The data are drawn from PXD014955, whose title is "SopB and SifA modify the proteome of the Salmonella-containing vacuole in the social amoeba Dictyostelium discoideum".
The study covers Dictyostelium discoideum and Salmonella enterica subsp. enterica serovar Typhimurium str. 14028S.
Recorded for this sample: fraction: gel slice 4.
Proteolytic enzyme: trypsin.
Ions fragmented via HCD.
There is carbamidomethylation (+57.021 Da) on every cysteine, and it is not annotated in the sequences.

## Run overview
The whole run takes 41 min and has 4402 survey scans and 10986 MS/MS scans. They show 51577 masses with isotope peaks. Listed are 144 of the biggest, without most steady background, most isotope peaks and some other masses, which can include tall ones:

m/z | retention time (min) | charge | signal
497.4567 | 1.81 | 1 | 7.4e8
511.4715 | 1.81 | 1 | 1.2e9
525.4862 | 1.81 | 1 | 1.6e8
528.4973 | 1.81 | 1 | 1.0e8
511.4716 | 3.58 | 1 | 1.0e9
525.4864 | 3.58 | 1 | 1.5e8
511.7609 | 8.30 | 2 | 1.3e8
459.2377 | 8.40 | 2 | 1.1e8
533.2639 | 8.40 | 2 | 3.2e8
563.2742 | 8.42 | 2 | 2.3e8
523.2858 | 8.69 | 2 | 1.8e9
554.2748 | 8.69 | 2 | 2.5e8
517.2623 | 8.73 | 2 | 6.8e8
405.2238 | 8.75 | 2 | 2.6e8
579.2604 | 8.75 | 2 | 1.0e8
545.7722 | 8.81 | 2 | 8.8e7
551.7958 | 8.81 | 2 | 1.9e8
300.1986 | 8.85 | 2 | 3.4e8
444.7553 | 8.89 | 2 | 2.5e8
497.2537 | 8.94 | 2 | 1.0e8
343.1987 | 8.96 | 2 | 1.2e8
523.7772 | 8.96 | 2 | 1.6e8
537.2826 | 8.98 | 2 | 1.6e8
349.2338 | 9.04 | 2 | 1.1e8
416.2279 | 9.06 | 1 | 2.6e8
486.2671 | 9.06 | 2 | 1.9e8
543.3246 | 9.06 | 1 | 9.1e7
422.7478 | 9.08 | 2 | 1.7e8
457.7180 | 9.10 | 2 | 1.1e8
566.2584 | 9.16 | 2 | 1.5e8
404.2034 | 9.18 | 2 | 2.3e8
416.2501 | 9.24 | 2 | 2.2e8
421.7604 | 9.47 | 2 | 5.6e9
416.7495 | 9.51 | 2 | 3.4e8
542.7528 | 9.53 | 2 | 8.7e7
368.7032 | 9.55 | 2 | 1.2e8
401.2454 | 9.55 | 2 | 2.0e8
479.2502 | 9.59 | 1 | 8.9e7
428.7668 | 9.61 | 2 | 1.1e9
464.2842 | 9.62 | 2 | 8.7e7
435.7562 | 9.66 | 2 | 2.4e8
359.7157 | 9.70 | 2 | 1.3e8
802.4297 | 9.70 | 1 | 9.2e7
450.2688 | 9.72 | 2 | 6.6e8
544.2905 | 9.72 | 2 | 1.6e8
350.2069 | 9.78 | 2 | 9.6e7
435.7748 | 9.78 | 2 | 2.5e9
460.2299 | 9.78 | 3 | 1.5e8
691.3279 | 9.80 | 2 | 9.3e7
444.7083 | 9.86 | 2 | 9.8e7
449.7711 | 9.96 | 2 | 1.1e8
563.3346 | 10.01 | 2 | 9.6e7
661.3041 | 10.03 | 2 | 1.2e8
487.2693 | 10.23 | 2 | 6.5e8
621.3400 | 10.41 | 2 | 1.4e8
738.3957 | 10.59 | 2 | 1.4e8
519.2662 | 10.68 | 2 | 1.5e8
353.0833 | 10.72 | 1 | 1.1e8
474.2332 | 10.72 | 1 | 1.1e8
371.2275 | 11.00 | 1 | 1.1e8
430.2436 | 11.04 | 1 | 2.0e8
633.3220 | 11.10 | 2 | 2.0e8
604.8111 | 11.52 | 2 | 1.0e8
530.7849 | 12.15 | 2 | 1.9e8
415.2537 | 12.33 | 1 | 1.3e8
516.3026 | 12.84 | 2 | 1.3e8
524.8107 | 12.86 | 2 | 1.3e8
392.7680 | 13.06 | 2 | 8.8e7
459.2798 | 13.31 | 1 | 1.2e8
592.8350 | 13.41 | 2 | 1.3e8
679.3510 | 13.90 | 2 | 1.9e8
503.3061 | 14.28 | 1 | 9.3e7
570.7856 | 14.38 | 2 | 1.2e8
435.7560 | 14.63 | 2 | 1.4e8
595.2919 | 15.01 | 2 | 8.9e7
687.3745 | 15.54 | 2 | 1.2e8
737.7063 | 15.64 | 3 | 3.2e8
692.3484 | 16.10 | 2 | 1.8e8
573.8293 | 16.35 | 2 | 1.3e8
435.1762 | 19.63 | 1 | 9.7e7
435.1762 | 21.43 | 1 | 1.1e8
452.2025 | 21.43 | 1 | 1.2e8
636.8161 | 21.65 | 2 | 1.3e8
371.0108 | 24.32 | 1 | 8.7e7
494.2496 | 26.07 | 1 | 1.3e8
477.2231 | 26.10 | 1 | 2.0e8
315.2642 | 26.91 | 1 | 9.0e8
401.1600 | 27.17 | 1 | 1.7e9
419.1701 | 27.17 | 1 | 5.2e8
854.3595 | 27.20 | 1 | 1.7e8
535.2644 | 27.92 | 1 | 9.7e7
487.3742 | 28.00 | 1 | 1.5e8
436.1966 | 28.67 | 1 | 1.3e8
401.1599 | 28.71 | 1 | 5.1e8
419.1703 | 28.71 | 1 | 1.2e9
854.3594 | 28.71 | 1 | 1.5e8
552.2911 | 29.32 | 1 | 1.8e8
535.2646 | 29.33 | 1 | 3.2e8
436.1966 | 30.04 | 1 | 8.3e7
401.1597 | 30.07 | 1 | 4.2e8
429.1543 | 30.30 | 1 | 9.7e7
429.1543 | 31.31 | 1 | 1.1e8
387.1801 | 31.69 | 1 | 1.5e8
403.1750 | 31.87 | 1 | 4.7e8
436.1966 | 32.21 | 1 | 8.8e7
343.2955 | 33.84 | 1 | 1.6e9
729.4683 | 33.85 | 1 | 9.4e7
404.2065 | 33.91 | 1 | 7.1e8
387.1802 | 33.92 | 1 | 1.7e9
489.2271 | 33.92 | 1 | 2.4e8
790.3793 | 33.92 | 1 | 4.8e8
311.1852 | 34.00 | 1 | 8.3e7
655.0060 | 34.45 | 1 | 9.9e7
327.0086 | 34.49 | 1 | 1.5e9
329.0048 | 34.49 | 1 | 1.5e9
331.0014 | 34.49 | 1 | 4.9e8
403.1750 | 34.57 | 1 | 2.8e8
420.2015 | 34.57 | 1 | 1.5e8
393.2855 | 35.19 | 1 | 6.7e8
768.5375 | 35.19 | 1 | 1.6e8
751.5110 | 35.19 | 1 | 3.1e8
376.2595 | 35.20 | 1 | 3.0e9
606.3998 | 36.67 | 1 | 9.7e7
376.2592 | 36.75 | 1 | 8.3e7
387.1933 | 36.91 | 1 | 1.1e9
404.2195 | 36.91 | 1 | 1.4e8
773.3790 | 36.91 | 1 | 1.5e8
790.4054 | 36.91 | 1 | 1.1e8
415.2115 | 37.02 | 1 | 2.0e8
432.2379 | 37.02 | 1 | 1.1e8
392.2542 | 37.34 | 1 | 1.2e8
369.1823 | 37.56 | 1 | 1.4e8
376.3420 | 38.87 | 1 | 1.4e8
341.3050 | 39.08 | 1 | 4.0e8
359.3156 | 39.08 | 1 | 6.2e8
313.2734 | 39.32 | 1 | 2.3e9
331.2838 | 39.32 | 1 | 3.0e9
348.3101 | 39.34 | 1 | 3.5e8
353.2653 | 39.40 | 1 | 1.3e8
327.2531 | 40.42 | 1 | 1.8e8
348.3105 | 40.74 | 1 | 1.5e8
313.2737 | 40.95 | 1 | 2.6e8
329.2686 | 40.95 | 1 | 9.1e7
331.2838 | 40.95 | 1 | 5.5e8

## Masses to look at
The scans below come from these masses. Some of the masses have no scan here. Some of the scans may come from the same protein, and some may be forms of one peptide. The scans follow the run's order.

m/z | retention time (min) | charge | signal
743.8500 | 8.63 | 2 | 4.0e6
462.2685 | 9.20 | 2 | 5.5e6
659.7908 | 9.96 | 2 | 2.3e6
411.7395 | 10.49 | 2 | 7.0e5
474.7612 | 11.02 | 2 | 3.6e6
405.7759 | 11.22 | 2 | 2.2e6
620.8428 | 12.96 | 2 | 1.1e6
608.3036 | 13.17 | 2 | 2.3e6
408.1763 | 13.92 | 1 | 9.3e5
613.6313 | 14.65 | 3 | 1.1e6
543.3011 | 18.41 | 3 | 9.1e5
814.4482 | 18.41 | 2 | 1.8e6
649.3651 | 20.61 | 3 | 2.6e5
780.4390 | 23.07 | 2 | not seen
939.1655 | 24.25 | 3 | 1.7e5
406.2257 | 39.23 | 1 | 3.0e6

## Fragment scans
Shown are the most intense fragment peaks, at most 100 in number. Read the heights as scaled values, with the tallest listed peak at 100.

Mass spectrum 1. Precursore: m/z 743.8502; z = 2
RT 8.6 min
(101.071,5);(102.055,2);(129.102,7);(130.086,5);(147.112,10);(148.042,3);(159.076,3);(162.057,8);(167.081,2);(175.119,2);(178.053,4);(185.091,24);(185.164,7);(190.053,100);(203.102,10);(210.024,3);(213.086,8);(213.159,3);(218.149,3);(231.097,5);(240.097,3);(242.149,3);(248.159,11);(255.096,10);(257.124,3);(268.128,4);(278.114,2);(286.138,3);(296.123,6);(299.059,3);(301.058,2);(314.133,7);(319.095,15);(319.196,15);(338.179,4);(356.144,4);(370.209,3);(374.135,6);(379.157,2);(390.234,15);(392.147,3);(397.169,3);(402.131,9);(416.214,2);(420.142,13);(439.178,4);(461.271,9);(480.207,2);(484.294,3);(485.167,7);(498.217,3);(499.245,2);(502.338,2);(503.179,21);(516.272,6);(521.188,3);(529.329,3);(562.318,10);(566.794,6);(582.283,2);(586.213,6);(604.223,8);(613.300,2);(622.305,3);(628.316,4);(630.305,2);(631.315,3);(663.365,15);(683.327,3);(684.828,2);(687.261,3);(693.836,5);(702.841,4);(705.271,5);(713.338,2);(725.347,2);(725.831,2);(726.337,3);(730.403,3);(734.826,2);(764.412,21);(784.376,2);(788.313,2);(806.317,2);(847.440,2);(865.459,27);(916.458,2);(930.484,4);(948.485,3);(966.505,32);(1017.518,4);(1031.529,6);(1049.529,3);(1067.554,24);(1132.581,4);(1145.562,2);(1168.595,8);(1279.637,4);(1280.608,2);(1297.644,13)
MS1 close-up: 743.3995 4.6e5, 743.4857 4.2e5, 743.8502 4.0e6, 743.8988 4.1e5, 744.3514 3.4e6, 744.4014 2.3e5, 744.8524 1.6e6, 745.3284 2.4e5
ID: [Acetyl]-M[Oxidation]ETTTTTTTAAATK
Confidence: 99%
Protein: Apoptosis inhibitor 5 homolog (api5, Q54CL0)
Interpreted peaks: b1 (190.053) | y10 (966.505) | y9 (865.459) | y11 (1067.554) | internal TT-H2O (185.091) | y8 (764.412) | b4-H2O (503.179) | y3 (319.196) | b2 (319.095) | y4 (390.234) | y7 (663.365) | y13 (1297.644) | b3 (420.142) | y2 (248.159) | y1 (147.112) | b2-CH4SO (255.096) | internal TT (203.102) | y6 (562.318) | y5 (461.271) | b3-H2O (402.131) | y12 (1168.595) | b5-H2O (604.223) | a1 (162.057) | internal ET-H2O (213.086) | y1-H2O (129.102) | internal ET (231.097) | b6-H2O (705.271) | y1-NH3 (130.086) | b3-CH4SO (356.144) | y13-H2O (1279.637) | b4 (521.188) | a3 (392.147) | y13-NH3 (1280.608) | imm. E (102.055) | b7-H2O (806.317)

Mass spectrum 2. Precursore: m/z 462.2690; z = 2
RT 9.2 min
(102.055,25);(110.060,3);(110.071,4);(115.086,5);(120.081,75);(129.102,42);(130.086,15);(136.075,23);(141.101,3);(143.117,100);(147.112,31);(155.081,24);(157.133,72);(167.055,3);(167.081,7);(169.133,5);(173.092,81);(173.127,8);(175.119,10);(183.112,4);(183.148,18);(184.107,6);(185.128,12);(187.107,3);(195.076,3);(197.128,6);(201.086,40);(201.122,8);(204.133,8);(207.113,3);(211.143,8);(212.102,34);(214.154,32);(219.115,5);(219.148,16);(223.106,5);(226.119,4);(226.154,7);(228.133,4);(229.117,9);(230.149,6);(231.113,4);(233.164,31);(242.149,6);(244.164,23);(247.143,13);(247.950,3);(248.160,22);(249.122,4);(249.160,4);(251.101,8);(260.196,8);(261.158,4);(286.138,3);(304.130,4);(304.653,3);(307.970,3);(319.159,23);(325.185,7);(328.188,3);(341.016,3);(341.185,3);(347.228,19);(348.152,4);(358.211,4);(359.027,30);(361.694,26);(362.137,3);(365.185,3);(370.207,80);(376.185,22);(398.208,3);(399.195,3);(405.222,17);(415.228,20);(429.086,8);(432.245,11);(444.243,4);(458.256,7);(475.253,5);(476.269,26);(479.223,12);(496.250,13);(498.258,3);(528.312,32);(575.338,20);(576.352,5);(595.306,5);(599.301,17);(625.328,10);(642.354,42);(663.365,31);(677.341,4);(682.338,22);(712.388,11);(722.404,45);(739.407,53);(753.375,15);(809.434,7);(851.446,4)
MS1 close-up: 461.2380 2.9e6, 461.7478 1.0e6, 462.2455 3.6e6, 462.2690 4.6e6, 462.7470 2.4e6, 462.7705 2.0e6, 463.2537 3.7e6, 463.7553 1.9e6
ID: AIPNLGNPK
Confidence: 99%
Protein: Apoptosis inhibitor 5 homolog (api5, Q54CL0)
Interpreted peaks: y7 2+ (370.207) | a2 (157.133) | y7 (739.407) | y6 (642.354) | y1-H2O (129.102) | y5 (528.312) | y1 (147.112) | y7-NH3 2+ (361.694) | y2 (244.164) | y4 (415.228) | y1-NH3 (130.086) | internal PNLGN (496.250) | b2 (185.128) | y6-NH3 (625.328) | internal IPN (325.185) | y2-H2O (226.154) | y3 (358.211) | internal NLGN (399.195)

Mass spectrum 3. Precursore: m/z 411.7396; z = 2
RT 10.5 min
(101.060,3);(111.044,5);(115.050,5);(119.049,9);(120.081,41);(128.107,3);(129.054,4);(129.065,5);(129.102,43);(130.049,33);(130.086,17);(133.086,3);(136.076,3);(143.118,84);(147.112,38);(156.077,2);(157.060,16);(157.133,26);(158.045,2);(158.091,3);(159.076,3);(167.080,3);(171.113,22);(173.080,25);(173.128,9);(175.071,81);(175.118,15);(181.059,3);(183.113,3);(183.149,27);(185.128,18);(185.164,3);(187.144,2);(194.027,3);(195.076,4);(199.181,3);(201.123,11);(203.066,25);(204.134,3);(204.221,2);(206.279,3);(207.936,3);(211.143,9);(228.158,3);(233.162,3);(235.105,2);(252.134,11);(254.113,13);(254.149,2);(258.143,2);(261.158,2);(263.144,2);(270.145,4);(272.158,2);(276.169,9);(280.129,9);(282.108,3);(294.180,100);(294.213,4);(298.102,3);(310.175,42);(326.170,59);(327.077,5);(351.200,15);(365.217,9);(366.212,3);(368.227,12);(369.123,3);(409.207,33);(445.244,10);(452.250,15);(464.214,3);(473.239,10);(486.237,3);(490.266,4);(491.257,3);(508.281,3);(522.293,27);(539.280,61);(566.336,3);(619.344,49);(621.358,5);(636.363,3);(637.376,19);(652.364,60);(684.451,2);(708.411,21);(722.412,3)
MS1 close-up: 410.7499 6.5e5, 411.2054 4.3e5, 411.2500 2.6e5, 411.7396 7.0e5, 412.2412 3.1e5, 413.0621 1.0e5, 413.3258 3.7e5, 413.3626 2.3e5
ID: GLISTGFK
Confidence: 98%
Protein: Multifunctional protein pyr1-3 (pyr1-3, P20054)
Interpreted peaks: y2 (294.180) | a2 (143.118) | y5 (539.280) | y6 (652.364) | y1-H2O (129.102) | imm. F (120.081) | y1 (147.112) | b2 (171.113) | y1-NH3 (130.086) | y3 (351.200) | y4 (452.250) | y2-H2O (276.169) | y5 2+ (270.145)

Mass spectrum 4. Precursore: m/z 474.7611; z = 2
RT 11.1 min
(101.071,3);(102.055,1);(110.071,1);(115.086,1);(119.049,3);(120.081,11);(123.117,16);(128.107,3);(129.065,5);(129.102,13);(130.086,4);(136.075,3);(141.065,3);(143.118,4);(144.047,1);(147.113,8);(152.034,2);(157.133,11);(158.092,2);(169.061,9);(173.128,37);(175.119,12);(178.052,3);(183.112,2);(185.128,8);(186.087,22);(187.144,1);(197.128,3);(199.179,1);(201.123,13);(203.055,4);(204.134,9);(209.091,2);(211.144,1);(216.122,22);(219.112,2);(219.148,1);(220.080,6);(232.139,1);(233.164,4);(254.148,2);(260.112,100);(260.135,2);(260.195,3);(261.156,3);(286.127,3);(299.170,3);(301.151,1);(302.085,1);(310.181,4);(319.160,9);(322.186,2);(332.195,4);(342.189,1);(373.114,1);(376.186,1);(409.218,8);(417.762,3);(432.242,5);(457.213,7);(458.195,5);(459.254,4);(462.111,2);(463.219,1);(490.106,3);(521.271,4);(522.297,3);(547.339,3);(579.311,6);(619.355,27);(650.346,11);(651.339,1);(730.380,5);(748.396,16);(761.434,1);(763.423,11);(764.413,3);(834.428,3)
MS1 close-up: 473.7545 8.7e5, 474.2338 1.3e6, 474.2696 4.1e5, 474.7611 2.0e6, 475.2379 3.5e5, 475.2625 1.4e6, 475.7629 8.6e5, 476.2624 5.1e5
ID: GQIAFIDGK
Confidence: 99%
Protein: Multifunctional protein pyr1-3 (pyr1-3, P20054)
Interpreted peaks: b2 (186.087) | y1-H2O (129.102) | y6 (650.346) | y7 (763.423) | imm. F (120.081) | b2-NH3 (169.061) | y2 (204.134) | y3 (319.160) | y1 (147.113) | y5 (579.311) | y4 (432.242) | y1-NH3 (130.086) | internal IAF (332.195) | imm. Q (101.071) | b3 (299.170) | a2 (158.092) | y3-H2O (301.151) | internal FID (376.186)

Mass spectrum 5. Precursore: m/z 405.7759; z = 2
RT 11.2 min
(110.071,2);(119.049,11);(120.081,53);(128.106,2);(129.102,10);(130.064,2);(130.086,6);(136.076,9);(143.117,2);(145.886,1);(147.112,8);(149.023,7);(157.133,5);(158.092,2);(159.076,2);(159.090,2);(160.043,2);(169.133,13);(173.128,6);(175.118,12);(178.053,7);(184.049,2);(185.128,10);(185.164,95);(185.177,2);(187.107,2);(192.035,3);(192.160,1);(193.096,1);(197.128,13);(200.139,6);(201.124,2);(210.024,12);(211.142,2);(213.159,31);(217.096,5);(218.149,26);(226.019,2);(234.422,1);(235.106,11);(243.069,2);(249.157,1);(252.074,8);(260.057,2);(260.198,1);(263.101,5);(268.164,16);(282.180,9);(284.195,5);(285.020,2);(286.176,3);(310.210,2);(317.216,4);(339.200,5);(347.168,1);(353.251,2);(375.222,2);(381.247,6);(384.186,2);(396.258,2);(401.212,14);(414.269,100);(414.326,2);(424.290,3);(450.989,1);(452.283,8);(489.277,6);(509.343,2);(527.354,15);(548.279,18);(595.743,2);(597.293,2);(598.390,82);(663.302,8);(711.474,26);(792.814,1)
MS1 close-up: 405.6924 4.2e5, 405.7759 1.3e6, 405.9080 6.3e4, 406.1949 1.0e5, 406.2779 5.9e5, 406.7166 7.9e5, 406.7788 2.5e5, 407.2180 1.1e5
ID: VLALPVAK
Confidence: 99%
Protein: Multifunctional protein pyr1-3 (pyr1-3, P20054)
Interpreted peaks: y4 (414.269) | a2 (185.164) | y6 (598.390) | b2 (213.159) | y2 (218.149) | y7 (711.474) | internal PVA (268.164) | y5 (527.354) | internal PV-CO (169.133) | internal PV (197.128) | y1-H2O (129.102) | internal LA (185.128) | internal ALP (282.180) | y1 (147.112) | y1-NH3 (130.086) | y2-H2O (200.139) | internal ALPV (381.247) | internal LA-CO (157.133) | b3 (284.195) | y3 (317.216) | y4-H2O (396.258) | internal LPV (310.210) | y2-NH3 (201.124) | internal LP (211.142)

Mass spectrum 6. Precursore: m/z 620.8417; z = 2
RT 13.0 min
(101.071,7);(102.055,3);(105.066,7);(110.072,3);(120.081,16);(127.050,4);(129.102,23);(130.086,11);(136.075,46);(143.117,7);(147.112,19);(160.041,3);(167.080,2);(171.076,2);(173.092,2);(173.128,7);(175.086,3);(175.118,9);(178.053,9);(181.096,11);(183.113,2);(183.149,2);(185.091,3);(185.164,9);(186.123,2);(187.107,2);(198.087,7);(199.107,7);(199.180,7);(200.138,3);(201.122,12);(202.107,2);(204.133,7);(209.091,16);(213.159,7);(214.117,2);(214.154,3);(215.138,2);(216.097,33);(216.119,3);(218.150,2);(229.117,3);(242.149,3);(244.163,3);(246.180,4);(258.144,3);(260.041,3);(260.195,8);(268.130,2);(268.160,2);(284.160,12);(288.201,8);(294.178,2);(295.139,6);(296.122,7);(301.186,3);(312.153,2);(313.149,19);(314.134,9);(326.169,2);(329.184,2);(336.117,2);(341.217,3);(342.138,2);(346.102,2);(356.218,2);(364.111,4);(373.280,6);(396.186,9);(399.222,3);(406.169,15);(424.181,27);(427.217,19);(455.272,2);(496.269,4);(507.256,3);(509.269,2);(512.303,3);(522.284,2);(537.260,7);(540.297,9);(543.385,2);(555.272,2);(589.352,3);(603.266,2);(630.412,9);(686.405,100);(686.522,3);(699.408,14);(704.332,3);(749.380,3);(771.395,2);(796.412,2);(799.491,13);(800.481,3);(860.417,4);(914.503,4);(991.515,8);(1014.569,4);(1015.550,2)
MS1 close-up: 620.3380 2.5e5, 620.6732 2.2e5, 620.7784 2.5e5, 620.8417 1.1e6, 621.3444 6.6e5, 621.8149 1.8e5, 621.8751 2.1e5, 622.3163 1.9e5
ID: EPSQIPSEILK
Confidence: 99%
Protein: Multifunctional protein pyr1-3 (pyr1-3, P20054)
Interpreted peaks: y6 (686.405) | b4-H2O (424.181) | y1-H2O (129.102) | y1 (147.112) | internal PSQ (313.149) | internal IPSE (427.217) | b2-H2O (209.091) | y7 (799.491) | y1-NH3 (130.086) | internal PSEIL (540.297) | b3 (314.134) | y2 (260.195) | b5-H2O (537.260) | imm. Q (101.071) | a2 (199.107) | b3-H2O (296.122) | internal PSQ-H2O (295.139) | y3 (373.280) | y9 (1014.569) | y5 (589.352) | a1 (102.055) | internal EIL (356.218) | b5 (555.272) | y8-H2O 2+ (455.272)

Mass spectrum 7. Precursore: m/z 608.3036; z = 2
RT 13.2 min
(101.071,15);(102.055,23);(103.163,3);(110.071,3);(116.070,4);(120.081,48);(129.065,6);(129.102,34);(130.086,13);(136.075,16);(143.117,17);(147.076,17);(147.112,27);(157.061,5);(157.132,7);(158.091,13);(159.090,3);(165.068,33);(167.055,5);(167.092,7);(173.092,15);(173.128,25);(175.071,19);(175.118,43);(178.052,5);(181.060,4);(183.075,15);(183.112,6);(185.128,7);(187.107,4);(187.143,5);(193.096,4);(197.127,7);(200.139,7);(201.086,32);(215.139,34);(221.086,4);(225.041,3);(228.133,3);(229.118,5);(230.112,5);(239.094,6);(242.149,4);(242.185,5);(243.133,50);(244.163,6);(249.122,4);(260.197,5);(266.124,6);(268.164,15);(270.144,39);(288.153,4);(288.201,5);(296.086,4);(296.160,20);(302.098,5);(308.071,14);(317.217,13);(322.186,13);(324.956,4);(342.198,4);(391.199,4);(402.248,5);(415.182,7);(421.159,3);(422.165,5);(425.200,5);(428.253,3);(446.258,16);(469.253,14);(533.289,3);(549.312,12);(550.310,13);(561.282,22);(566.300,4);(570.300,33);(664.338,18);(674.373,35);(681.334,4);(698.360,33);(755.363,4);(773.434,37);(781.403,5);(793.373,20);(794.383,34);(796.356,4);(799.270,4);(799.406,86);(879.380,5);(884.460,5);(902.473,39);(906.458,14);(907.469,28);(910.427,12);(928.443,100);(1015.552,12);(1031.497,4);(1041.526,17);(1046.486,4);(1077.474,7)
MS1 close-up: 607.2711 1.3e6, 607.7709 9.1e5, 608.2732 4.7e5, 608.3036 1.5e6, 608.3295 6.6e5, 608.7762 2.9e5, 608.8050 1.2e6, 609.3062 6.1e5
ID: SSIETQTFFR
Confidence: 99%
Protein: Apoptosis inhibitor 5 homolog (api5, Q54CL0)
Interpreted peaks: y7 (928.443) | y6 (799.406) | imm. F (120.081) | y1 (175.118) | b3-H2O (270.144) | y4 (570.300) | y5 (698.360) | imm. E (102.055) | b2 (175.071) | a2 (147.076) | y8 (1041.526) | imm. Q (101.071) | y3 (469.253) | y1-NH3 (158.091) | y2 (322.186) | y7-H2O (910.427) | b2-H2O (157.061) | y6-H2O (781.403) | y6-H2O 2+ (391.199) | b3 (288.153) | y5-NH3 (681.334)
Further peaks fit a co-eluting peptide: EAIQVIDEGIK (2+, m/z 607.84): y1 (147.112) | b2 (201.086) | y2 (260.197) | y3 (317.217) | y4 (446.258) | y5 (561.282) | y6 (674.373) | y7 (773.434)

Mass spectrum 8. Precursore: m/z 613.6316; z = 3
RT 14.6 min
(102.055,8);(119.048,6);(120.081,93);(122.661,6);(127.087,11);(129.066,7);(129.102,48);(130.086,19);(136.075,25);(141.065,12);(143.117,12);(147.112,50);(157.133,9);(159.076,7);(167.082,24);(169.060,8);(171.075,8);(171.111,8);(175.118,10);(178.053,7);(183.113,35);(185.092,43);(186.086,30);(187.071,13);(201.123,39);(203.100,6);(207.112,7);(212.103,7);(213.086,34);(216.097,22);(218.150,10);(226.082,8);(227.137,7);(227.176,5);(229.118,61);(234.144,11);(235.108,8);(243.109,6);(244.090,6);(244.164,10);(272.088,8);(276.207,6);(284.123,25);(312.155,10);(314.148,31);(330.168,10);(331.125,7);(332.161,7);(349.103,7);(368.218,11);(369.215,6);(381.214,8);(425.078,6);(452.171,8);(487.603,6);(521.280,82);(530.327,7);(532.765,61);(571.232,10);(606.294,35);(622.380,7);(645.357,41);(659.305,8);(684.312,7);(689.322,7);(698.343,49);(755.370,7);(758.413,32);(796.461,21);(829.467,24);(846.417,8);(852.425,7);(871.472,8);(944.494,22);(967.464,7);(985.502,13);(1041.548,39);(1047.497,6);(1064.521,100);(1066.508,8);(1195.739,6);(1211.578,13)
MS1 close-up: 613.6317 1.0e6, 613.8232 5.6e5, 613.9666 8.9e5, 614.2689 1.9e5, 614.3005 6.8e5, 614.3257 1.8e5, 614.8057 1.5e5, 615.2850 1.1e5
ID: LDTNPSFPDDDKLFSK
Confidence: 99%
Protein: Apoptosis inhibitor 5 homolog (api5, Q54CL0)
Interpreted peaks: y9 (1064.521) | imm. F (120.081) | b2 (229.118) | y9 2+ (532.765) | y1 (147.112) | y12 2+ (698.343) | y1-H2O (129.102) | a2 (201.123) | y10 2+ (606.294) | internal PSF-H2O (314.148) | y1-NH3 (130.086) | y10 (1211.578) | y2 (234.144) | b3-H2O (312.155) | internal PDDDK (571.232) | b3 (330.168) | y3 (381.214) | internal DTN (331.125) | y5 (622.380) | y13 2+ (755.370) | y8 (967.464) | internal PSF (332.161) | y6 2+ (369.215) | y9-NH3 (1047.497)

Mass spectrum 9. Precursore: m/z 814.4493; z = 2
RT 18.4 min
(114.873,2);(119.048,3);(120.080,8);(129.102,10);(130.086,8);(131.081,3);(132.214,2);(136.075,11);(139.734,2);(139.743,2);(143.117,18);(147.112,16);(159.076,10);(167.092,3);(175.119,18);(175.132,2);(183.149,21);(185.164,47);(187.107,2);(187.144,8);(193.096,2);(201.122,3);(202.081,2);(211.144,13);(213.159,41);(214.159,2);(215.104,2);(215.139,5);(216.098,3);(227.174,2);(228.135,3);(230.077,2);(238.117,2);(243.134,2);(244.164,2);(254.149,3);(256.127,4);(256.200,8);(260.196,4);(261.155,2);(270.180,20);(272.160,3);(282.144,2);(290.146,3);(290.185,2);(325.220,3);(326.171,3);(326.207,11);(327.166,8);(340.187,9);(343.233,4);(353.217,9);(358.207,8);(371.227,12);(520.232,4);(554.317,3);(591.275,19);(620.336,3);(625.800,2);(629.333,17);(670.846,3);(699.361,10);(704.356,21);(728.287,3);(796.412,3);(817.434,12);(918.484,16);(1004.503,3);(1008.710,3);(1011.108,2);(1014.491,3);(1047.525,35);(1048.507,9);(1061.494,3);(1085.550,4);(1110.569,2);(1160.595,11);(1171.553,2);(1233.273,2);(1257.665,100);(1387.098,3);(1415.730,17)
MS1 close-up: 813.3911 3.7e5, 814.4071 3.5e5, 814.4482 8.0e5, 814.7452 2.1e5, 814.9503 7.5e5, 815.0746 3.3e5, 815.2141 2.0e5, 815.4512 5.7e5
ID: VLGTPIETIIATEDR
Confidence: 99%
Protein: Multifunctional protein pyr1-3 (pyr1-3, P20054)
Interpreted peaks: y11 (1257.665) | a2 (185.164) | b2 (213.159) | y9 (1047.525) | internal PI-CO (183.149) | y6 (704.356) | b3 (270.180) | y5 (591.275) | y1 (175.119) | y13 (1415.730) | y11 2+ (629.333) | y8 (918.484) | internal PI (211.144) | y7 (817.434) | b4 (371.227) | y10 (1160.595) | y13-H2O 2+ (699.361) | internal GT (159.076) | b4-H2O (353.217) | internal PIE (340.187) | internal TI-CO (187.144) | internal TI (215.139) | internal GTP (256.127) | y4 (520.232) | a4 (343.233) | y2 (290.146) | internal LGT (272.160) | y12-H2O 2+ (670.846) | internal LGT-H2O (254.149) | internal GT-CO (131.081) | internal PIETI (554.317) | y11-H2O 2+ (620.336) | internal GTP-H2O (238.117) | internal II (227.174) | internal IE (243.134)

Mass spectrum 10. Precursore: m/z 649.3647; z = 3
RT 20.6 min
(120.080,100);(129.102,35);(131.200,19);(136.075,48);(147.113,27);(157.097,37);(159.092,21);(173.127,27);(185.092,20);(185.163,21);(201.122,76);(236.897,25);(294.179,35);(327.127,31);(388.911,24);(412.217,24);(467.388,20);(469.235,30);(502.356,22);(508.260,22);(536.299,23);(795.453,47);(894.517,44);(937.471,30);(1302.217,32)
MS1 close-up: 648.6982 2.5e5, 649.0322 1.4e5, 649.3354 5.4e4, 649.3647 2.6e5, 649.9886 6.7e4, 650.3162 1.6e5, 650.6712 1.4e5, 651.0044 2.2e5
ID: SPPVTNINNLVISSTIFK as its M+2 isotope
Confidence: 90%
Protein: Apoptosis inhibitor 5 homolog (api5, Q54CL0)
Interpreted peaks: imm. F (120.080) | internal VT (201.122) | y7 (795.453) | y8 (894.517) | a2 (157.097) | y2 (294.179) | y1-H2O (129.102) | b9 (937.471) | internal VT-CO (173.127) | y1 (147.113) | internal PVTN (412.217) | b2 (185.092)

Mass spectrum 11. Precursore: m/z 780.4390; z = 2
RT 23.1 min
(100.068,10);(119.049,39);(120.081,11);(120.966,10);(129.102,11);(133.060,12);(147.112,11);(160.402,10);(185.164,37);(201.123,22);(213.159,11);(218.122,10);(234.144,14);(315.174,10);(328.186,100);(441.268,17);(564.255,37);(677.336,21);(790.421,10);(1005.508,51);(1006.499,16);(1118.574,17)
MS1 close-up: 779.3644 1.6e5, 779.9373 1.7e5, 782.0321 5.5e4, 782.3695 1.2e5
ID: LVDILSQLLNTDSK as its M+1 isotope
Confidence: 99%
Protein: Apoptosis inhibitor 5 homolog (api5, Q54CL0)
Interpreted peaks: b3 (328.186) | y9 (1005.508) | a2 (185.164) | y5 (564.255) | internal LS (201.123) | y6 (677.336) | b4 (441.268) | y10 (1118.574) | y2 (234.144) | y1-H2O (129.102) | b2 (213.159) | y1 (147.112) | y7 (790.421)

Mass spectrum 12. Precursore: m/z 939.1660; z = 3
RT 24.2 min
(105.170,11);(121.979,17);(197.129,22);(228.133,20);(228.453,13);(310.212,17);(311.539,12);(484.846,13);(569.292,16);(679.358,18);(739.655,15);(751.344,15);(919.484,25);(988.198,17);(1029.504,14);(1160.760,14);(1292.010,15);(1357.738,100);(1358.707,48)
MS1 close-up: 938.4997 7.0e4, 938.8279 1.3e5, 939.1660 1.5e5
ID: VQETITDLETNVLPVIESQSLDTIR as its M+2 isotope
Confidence: 60%
Also possible: other, 40%
Protein: Apoptosis inhibitor 5 homolog (api5, Q54CL0), if the peptide is right
Interpreted peaks: y12 (1357.738) | y8 (919.484) | internal PV (197.129) | b2 (228.133) | y12 2+ (679.358) | internal VLP (310.212) | b9 (1029.504)

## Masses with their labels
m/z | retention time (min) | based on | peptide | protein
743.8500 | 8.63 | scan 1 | [Acetyl]-M[Oxidation]ETTTTTTTAAATK | api5
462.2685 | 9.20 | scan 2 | AIPNLGNPK | api5
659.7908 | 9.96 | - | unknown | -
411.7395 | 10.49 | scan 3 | GLISTGFK | pyr1-3
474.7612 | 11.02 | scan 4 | GQIAFIDGK | pyr1-3
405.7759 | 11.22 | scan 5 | VLALPVAK | pyr1-3
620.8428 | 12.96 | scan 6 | EPSQIPSEILK | pyr1-3
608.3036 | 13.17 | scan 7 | SSIETQTFFR | api5
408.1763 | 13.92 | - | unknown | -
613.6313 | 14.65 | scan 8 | LDTNPSFPDDDKLFSK | api5
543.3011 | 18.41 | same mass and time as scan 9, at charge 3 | VLGTPIETIIATEDR | pyr1-3
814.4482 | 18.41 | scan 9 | VLGTPIETIIATEDR | pyr1-3
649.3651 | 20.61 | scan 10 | SPPVTNINNLVISSTIFK as its M+2 isotope | api5
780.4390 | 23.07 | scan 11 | LVDILSQLLNTDSK as its M+1 isotope | api5
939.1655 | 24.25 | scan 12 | VQETITDLETNVLPVIESQSLDTIR as its M+2 isotope (uncertain) | api5, if the peptide is right
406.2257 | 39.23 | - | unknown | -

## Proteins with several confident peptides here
- Scans 1, 2, 7, 8, 10 and 11: 6 peptides of Apoptosis inhibitor 5 homolog (api5, Q54CL0). These scans cover residues 1-14, 56-71, 143-156, 220-229, 447-455 and 483-500 of its 606 residues. Scan 12 may belong here too.
- Scans 3, 4, 5, 6 and 9: 5 peptides of Multifunctional protein pyr1-3 (pyr1-3, P20054). These scans cover residues 262-269, 512-526, 868-878, 1318-1325 and 1799-1807 of its 2225 residues.